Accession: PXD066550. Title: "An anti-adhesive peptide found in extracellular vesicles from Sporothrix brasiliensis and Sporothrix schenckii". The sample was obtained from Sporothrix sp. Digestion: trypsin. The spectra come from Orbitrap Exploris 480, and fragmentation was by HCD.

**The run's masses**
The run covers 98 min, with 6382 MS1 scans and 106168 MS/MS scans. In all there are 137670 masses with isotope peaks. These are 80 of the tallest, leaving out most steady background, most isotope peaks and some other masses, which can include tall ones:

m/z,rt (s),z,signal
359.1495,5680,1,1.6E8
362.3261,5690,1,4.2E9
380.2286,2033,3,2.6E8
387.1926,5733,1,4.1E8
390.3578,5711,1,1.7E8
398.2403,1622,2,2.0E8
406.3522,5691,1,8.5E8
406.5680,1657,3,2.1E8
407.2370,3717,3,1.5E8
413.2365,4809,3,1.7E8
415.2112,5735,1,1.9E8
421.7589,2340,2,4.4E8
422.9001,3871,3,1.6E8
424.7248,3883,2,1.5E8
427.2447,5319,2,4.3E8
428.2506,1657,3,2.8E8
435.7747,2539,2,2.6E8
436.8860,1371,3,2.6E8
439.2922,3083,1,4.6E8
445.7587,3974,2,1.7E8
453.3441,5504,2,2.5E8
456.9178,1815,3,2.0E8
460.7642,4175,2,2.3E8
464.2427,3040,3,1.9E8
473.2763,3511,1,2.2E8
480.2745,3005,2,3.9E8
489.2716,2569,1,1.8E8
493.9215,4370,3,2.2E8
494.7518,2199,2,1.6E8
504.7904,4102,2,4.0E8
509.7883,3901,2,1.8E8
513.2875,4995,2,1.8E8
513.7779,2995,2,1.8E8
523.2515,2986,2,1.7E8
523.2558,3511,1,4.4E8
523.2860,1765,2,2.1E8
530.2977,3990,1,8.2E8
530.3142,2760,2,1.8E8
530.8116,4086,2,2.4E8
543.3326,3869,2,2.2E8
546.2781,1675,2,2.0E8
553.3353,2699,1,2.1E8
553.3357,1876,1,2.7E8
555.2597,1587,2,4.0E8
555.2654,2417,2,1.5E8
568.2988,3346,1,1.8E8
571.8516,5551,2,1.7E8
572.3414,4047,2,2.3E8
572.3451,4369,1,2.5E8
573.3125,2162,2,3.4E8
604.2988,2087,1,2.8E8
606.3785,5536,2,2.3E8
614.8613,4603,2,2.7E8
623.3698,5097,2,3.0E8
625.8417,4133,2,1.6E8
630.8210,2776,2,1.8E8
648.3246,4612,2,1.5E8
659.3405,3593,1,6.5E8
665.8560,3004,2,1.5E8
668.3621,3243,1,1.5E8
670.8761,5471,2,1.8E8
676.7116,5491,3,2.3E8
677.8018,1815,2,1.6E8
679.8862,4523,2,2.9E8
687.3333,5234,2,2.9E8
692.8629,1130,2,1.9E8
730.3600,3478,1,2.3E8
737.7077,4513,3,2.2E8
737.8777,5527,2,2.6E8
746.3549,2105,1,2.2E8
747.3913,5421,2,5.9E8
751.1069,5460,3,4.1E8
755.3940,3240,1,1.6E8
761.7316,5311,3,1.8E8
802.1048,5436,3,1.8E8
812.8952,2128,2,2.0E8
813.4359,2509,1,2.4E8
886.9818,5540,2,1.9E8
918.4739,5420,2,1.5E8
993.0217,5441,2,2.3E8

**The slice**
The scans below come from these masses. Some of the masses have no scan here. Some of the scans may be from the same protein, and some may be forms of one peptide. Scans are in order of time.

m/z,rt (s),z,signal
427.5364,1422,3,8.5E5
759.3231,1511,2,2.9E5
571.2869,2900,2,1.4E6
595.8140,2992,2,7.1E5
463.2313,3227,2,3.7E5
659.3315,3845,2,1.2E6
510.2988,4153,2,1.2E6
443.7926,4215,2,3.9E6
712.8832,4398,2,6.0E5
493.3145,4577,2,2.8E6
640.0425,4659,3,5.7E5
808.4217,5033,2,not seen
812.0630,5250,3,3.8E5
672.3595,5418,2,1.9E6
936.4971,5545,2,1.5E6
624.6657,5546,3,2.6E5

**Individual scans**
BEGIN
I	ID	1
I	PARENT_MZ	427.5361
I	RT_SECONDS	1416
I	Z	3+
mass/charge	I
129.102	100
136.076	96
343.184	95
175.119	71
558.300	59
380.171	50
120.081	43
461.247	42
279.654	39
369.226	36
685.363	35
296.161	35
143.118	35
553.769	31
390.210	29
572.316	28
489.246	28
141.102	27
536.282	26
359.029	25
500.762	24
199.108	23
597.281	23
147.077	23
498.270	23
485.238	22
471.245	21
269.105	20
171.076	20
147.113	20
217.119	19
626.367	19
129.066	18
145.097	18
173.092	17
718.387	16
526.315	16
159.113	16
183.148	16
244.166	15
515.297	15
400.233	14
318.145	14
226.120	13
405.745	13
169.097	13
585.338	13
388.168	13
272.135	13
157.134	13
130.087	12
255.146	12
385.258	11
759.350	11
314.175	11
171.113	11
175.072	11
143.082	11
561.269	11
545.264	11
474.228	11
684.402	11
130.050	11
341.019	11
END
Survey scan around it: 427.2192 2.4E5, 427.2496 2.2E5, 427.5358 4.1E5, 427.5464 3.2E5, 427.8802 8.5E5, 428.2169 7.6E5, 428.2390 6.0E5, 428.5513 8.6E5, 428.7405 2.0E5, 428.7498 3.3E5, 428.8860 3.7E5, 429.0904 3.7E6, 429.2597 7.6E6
Putative peptide: SSETDRDAMLR (fairly confident, 90%)
Peak assignments:
147.08  a2
175.07  b2
175.12  y1
489.25  y8++
553.77  y9++
597.28  y10++

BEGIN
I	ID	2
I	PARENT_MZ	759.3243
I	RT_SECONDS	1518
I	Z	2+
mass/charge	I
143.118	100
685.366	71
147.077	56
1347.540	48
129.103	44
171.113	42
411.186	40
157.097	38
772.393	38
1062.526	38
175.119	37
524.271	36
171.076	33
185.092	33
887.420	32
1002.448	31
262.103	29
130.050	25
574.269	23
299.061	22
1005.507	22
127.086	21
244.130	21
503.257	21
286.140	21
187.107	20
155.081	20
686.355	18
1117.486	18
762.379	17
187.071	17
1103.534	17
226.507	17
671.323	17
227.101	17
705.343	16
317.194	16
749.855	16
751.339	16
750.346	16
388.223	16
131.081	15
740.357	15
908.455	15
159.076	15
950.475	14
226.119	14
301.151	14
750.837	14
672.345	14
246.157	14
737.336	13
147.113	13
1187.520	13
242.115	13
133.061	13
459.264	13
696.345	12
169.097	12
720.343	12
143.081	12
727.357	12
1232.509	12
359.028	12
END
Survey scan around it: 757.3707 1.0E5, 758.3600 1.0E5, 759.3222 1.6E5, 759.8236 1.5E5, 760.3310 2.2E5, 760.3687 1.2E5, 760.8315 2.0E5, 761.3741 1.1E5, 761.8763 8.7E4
Putative peptide: AVDDDDDSPEAAAAR (confident, 99%)
Peak assignments:
143.12  a2
171.11  b2
175.12  y1
246.16  y2
286.14  b3
317.19  y3
388.22  y4
459.26  y5
685.37  y7
772.39  y8
887.42  y9
1002.45  y10
1117.49  y11
1232.51  y12
1347.54  y13

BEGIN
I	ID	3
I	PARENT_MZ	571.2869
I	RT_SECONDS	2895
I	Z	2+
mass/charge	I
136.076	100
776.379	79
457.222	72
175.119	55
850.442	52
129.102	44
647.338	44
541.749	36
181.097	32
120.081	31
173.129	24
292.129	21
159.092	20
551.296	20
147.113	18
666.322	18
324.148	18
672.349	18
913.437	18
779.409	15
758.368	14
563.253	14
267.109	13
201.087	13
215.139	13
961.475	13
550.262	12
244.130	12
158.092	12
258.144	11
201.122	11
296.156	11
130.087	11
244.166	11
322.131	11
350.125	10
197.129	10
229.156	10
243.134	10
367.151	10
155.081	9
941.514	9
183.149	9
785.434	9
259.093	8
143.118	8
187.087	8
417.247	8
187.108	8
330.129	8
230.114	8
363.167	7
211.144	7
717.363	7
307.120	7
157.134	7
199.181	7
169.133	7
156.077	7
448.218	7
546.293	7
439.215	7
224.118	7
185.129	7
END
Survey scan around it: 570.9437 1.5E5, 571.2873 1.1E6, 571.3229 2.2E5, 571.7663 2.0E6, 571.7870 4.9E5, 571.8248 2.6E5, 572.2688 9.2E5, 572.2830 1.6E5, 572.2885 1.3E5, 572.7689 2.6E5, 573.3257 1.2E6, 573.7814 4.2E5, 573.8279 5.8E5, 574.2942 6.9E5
Putative peptide: YQALDTFQR (confident, 99%)
Peak assignments:
120.08  immonium F
136.08  immonium Y
158.09  y1-NH3
175.12  y1
292.13  b2
363.17  b3
551.30  y4
666.32  y5
779.41  y6
850.44  y7
961.48  y8-NH3

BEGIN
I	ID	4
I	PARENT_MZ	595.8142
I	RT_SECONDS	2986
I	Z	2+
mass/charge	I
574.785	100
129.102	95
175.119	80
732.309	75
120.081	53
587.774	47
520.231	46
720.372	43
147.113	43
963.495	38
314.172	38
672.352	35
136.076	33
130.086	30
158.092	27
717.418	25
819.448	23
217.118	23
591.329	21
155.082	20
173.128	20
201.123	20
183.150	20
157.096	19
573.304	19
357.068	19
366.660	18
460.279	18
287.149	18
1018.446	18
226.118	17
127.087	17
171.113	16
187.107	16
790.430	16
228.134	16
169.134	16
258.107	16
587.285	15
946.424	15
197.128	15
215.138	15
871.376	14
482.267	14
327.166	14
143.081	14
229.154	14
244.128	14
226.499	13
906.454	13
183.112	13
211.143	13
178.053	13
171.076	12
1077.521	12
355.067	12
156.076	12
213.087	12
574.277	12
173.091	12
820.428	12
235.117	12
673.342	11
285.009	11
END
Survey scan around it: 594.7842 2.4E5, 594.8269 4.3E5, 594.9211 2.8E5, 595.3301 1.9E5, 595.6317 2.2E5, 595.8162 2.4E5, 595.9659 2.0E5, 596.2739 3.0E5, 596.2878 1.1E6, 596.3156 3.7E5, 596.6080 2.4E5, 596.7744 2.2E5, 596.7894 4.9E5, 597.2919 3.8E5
Putative peptide: LNGSVEMATLR (confident, 99%)
Peak assignments:
158.09  y1-NH3
175.12  y1
228.13  b2
460.28  y4
591.33  y5
720.37  y6
819.45  y7
906.45  y8
963.50  y9
1077.52  y10

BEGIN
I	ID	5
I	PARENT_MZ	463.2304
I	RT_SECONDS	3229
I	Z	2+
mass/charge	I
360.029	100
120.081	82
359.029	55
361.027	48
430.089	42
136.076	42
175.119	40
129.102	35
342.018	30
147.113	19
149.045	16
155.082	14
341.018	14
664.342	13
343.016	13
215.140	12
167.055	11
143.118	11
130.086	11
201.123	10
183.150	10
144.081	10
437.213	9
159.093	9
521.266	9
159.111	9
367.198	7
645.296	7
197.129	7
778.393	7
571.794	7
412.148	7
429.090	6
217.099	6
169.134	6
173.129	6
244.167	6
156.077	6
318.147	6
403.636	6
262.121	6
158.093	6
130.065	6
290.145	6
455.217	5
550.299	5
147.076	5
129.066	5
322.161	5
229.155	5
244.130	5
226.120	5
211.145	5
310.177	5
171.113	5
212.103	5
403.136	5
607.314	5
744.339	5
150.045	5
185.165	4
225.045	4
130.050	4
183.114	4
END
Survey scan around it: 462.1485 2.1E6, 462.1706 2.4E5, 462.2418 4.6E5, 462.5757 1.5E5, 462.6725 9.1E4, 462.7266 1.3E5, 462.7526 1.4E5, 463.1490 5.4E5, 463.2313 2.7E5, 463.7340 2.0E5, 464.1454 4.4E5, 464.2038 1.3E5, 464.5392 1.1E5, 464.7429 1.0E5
Putative peptide: FNNLFDR (confident, 99%)
Peak assignments:
120.08  immonium F
158.09  y1-NH3
175.12  y1
262.12  b2
290.15  y2
437.21  y3
550.30  y4
664.34  y5
778.39  y6

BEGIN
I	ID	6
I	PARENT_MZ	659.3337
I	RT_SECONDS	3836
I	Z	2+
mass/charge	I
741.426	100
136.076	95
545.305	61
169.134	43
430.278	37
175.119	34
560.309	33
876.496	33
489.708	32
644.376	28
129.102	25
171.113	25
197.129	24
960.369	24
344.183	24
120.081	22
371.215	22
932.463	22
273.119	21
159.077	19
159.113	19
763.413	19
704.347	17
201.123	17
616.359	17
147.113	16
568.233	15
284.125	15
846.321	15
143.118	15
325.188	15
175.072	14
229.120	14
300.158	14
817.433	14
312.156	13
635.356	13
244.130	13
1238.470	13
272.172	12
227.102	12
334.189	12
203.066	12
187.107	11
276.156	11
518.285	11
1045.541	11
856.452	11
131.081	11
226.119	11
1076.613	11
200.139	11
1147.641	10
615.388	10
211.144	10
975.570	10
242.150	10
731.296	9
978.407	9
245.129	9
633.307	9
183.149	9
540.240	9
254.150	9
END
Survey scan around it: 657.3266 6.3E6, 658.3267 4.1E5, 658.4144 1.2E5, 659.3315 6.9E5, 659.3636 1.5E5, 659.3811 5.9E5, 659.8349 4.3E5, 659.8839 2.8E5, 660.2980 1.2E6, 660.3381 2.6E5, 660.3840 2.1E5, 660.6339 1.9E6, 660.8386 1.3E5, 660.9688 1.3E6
Putative peptide: TGNLDLADLEEK (fairly confident, 90%)
Peak assignments:
129.10  y1-H2O
131.08  a2
147.11  y1
159.08  b2
245.13  a3
273.12  b3
276.16  y2
518.29  y4
633.31  y5
704.35  y6
817.43  y7
932.46  y8
1045.54  y9
Apparently also in the isolation window: DSVEHYDNYDPVDLAAR (3+, m/z 660.30): y1 175.12, b2 203.07, y4 430.28, y5 545.31, b5 568.23, y6 644.38, b6 731.30, y7 741.43, y8 856.45, b8 960.37, b10 1238.47

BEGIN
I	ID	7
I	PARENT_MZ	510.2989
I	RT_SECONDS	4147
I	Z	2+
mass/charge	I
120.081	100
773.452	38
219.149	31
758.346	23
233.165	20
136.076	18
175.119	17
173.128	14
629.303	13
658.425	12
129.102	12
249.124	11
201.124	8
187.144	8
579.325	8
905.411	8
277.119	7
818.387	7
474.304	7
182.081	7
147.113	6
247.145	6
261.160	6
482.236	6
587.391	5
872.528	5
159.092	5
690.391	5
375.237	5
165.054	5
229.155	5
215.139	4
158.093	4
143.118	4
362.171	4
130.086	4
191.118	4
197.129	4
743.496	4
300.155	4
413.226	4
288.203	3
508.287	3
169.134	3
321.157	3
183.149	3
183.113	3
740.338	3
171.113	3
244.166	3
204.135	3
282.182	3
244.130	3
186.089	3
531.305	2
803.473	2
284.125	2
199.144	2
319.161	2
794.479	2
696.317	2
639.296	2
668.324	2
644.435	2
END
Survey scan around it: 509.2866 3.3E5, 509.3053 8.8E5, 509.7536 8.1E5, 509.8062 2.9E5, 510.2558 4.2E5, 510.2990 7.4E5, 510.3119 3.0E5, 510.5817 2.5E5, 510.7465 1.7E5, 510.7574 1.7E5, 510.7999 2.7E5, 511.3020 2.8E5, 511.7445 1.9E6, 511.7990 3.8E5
Putative peptide: FVDALVSIR (confident, 99%)
Peak assignments:
120.08  immonium F
158.09  y1-NH3
173.13  int(SI-CO)
175.12  y1
183.11  int(SI-H2O)
201.12  int(SI)
219.15  a2
247.15  b2
288.20  y2
300.16  int(DAL)
362.17  b3
375.24  y3
474.30  y4
587.39  y5
658.43  y6
773.45  y7
872.53  y8

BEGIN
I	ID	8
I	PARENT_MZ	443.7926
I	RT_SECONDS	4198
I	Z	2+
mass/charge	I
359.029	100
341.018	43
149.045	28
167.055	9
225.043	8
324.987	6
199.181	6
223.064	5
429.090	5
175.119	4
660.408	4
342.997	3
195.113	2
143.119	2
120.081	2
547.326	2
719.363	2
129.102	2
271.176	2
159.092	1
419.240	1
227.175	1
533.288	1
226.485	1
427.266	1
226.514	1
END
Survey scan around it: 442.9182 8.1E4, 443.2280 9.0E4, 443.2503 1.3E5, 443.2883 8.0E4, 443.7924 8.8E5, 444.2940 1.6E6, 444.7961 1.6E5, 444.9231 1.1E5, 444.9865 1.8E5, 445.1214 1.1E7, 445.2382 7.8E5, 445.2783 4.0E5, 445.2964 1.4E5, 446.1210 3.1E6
Putative peptide: IIIGPFVK (tentative, 45%) / LIIGPFVK (tentative, 45%)
Leucine and isoleucine cannot be told apart here.
Peak assignments for the first candidate:
120.08  immonium F
129.10  y1-H2O
199.18  a2
227.18  b2
547.33  y5
660.41  y6

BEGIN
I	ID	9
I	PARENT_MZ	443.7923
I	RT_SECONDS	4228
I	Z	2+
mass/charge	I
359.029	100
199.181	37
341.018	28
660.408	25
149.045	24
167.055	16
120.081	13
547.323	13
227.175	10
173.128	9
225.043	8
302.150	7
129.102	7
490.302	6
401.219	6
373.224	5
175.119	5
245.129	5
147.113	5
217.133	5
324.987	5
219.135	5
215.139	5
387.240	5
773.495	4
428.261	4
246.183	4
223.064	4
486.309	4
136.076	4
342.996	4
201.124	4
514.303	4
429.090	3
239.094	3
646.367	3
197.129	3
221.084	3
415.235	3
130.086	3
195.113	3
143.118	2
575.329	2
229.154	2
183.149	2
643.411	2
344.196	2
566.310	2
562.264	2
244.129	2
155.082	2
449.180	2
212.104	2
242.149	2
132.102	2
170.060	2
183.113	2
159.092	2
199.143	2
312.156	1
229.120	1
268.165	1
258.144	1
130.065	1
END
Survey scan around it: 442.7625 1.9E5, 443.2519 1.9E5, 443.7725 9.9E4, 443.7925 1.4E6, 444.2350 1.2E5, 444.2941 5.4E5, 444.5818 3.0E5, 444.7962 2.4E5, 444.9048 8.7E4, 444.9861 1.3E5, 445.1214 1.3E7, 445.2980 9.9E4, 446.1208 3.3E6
Putative peptide: IIIGPFVK (tentative, 50%) / LIIGPFVK (tentative, 50%)
Leucine and isoleucine cannot be told apart here.
Peak assignments for the first candidate:
120.08  immonium F
129.10  y1-H2O
130.09  y1-NH3
147.11  y1
199.18  a2
227.18  b2
229.15  y2-NH3
246.18  y2
268.17  int(IGP)
302.15  int(GPF)
344.20  int(PFV)
401.22  int(GPFV)
415.24  int(IGPF)
490.30  y4
547.32  y5
660.41  y6
773.50  y7

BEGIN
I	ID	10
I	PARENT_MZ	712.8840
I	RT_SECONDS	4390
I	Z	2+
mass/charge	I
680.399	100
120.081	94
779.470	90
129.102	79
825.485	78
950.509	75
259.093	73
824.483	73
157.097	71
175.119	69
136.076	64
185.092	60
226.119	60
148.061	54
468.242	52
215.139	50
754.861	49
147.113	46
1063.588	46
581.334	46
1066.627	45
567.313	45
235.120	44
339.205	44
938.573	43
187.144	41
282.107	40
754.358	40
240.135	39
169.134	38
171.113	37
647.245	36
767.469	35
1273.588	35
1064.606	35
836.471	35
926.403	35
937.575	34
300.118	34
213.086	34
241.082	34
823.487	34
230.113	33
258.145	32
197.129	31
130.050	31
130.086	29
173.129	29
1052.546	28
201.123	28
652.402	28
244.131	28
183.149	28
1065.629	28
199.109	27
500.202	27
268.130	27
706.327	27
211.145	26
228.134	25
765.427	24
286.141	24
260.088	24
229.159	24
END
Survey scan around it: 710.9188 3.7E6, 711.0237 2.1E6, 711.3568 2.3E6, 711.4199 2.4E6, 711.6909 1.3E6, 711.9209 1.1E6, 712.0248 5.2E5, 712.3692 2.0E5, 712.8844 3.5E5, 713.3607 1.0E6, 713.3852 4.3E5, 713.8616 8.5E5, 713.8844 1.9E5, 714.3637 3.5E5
Putative peptide: M(ox)TLLNANYLLSR (fairly confident, 90%)
Peak assignments:
136.08  immonium Y
175.12  y1
185.09  b2-CH4SO
765.43  y6
836.47  y7
950.51  y8
1063.59  y9

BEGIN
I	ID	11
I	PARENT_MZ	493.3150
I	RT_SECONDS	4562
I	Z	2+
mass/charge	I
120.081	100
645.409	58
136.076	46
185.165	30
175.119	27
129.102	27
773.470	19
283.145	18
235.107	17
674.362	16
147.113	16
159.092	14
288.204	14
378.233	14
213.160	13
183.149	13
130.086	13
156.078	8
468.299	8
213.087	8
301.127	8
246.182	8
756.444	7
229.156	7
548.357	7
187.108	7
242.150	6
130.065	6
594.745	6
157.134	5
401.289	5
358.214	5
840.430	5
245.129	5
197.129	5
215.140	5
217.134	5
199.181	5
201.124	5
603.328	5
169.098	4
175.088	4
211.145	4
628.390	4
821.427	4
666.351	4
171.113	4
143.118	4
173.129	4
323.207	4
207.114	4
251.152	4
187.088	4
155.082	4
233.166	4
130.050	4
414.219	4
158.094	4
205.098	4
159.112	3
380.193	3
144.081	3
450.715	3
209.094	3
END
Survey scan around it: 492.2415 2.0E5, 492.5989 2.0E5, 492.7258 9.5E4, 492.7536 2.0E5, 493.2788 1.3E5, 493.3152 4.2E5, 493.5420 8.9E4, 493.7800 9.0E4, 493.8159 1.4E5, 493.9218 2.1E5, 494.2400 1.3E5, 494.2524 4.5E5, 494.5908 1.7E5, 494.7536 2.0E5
Putative peptide: VLQPFLLR (confident, 99%)
Peak assignments:
120.08  immonium F
158.09  y1-NH3
175.12  y1
185.17  a2
213.16  b2
217.13  int(PF-CO)
242.15  int(LQ)
245.13  int(PF)
288.20  y2
323.21  y5++
358.21  int(PFL)
401.29  y3
548.36  y4
645.41  y5
756.44  y6-NH3
773.47  y6

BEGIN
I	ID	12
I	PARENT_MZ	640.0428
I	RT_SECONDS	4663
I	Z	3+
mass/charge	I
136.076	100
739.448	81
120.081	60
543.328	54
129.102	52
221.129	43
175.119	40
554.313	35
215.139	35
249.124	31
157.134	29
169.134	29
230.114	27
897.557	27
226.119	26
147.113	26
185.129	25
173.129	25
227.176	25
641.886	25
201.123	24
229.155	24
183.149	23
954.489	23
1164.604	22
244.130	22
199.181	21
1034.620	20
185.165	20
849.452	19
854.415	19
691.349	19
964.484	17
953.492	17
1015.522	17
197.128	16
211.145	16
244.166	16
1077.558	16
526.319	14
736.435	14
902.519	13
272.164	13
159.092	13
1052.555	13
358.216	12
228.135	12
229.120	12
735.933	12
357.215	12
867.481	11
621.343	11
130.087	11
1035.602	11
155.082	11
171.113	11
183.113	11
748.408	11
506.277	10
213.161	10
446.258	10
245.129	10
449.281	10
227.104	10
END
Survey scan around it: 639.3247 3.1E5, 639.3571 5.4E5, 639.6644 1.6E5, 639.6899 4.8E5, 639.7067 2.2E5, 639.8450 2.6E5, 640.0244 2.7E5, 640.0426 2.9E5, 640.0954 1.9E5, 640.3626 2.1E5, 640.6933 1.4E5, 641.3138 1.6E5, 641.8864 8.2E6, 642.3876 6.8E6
Putative peptide: TFVVSHLVHPQTLAVLR with an M+1 precursor (tentative, 50%)
Peak assignments:
120.08  immonium F
175.12  y1
221.13  a2
249.12  b2
449.28  y8++
735.93  y13++
736.44  y13++ isotope
897.56  y8
1034.62  y9

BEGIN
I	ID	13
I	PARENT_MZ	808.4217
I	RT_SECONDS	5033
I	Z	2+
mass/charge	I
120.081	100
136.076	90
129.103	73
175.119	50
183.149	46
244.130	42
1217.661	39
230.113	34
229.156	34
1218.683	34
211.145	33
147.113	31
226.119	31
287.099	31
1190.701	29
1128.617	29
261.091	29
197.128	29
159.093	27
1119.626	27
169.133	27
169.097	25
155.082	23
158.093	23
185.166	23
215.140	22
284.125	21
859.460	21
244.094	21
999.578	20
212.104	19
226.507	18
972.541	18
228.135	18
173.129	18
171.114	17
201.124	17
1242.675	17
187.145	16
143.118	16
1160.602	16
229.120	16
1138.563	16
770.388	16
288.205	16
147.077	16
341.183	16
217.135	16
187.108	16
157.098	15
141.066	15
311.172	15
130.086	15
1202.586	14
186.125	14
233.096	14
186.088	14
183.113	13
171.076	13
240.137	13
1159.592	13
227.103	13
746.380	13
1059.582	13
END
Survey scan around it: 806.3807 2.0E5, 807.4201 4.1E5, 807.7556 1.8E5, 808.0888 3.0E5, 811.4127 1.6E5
Putative peptide: MELNEEEQILVIR (fairly confident, 90%)
Peak assignments:
158.09  y1-NH3
175.12  y1
233.10  a2
261.09  b2
288.21  y2
999.58  y8
1128.62  y9
1242.68  y10

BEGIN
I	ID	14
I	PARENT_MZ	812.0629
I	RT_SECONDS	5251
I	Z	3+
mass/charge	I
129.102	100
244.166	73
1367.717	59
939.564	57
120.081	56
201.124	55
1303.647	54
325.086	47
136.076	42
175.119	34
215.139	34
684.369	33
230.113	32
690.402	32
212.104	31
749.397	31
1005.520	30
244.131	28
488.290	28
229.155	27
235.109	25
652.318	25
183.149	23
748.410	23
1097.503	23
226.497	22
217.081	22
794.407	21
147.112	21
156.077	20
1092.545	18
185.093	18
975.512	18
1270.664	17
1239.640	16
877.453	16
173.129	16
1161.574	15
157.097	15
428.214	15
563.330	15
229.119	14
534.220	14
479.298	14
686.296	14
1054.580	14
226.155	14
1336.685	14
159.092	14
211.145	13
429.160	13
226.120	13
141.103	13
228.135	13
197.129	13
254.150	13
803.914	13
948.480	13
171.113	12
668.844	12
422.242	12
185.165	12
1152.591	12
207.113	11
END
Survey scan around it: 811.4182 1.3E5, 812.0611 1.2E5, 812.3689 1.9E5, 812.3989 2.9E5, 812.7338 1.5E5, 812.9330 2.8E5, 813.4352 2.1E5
Putative peptide: DITGMDAVSLQPNSGAQGEFAGLR (fairly confident, 90%)
Peak assignments:
120.08  immonium F
175.12  y1
201.12  a2
229.12  b2
563.33  y5
652.32  y13++
749.40  y7
877.45  y8
948.48  y9
1005.52  y10
1092.55  y11
1303.65  y13

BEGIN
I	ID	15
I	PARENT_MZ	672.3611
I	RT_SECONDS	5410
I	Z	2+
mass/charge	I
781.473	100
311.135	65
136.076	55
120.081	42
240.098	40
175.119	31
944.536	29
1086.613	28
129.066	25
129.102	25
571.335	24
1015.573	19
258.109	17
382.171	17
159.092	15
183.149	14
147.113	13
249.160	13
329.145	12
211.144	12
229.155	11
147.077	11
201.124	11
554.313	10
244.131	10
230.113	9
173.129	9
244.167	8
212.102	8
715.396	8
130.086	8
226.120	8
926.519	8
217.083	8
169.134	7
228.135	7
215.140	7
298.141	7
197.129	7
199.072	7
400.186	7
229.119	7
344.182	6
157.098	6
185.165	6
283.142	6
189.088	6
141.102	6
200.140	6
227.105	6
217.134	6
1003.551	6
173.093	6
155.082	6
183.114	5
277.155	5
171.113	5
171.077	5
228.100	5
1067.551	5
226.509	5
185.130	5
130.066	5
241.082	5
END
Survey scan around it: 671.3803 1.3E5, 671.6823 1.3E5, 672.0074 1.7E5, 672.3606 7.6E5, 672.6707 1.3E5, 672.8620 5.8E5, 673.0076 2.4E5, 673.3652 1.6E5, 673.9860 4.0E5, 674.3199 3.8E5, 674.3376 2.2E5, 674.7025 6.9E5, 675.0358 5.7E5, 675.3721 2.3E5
Putative peptide: EQAAYPLPWLR (confident, 99%)
Peak assignments:
136.08  immonium Y
159.09  immonium W
175.12  y1
183.15  int(PL-CO)
211.14  int(PL)
230.11  a2
240.10  b2-H2O
241.08  b2-NH3
258.11  b2
311.14  b3-H2O
329.15  b3
382.17  b4-H2O
400.19  b4
554.31  y4-NH3
571.34  y4
781.47  y6
944.54  y7
1015.57  y8
1086.61  y9

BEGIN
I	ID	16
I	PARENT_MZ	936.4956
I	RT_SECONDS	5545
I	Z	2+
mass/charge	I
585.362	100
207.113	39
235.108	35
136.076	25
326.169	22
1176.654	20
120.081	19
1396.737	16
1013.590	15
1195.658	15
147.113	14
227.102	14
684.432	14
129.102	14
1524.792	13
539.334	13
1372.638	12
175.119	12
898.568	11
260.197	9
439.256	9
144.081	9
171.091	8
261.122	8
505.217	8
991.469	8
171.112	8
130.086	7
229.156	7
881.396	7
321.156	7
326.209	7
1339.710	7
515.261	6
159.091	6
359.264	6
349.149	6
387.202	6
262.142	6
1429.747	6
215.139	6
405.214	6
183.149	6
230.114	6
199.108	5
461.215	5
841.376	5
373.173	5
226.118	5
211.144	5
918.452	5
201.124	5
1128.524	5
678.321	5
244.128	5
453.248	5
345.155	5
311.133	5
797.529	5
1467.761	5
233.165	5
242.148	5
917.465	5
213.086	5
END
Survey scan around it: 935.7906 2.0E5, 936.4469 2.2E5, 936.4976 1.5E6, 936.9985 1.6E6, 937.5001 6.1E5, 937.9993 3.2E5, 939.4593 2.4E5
Putative peptide: SFIGAGYYDTLVPEVIK (confident, 99%)
Peak assignments:
120.08  immonium F
129.10  y1-H2O
130.09  y1-NH3
136.08  immonium Y
147.11  y1
171.11  int(IG)
199.11  int(PE-CO)
207.11  a2
215.14  int(TL)
227.10  int(PE)
235.11  b2
242.15  int(IGA)
260.20  y2
326.17  int(VPE)
349.15  int(GAGY)
359.26  y3
387.20  b4-H2O
405.21  b4
439.26  int(LVPE)
515.26  b6-H2O
585.36  y5
678.32  b7-H2O
684.43  y6
841.38  b8-H2O
898.57  y8
1013.59  y9
1176.65  y10
1339.71  y11
1396.74  y12
1467.76  y13
1524.79  y14

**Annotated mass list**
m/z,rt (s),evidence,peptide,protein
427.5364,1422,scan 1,SSETDRDAMLR,SNF2
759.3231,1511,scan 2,AVDDDDDSPEAAAAR,SNF2
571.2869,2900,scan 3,YQALDTFQR,GCV2
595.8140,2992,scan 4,LNGSVEMATLR,GCV2
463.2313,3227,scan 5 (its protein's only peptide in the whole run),FNNLFDR,Uncharacterized protein (A0ABP0AVD2) (rests on one peptide)
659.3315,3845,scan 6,TGNLDLADLEEK,GCV2
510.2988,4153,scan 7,FVDALVSIR,GCV2
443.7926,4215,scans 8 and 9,IIIGPFVK (I or L uncertain),SNF2
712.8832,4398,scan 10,M(ox)TLLNANYLLSR,GCV2
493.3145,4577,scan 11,VLQPFLLR,SNF2
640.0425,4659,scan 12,TFVVSHLVHPQTLAVLR with an M+1 precursor (uncertain),"GCV2, if the peptide is right"
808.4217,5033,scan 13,MELNEEEQILVIR,SNF2
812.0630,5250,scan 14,DITGMDAVSLQPNSGAQGEFAGLR,GCV2
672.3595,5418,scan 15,EQAAYPLPWLR,GCV2
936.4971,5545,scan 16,SFIGAGYYDTLVPEVIK,GCV2
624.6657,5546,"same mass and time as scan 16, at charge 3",SFIGAGYYDTLVPEVIK,GCV2

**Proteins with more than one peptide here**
- Scans 1, 2, 8, 9, 11 and 13: 5 peptides of Transcriptional regulator (SNF2, A0ABP0BKN8, Sporothrix eucalyptigena). These scans cover residues 772-784, 789-796, 1047-1057, 1167-1181 and 1339-1346 of its 1496 residues.
- Scans 3, 4, 6, 7, 10, 14, 15 and 16: 8 peptides of Glycine cleavage system P protein (GCV2, A0ABP0CST8, Sporothrix eucalyptigena). These scans cover residues 69-77, 161-177, 623-633, 665-688, 735-746, 893-904, 980-988 and 1032-1042 of its 1076 residues. Scan 12 may belong here too.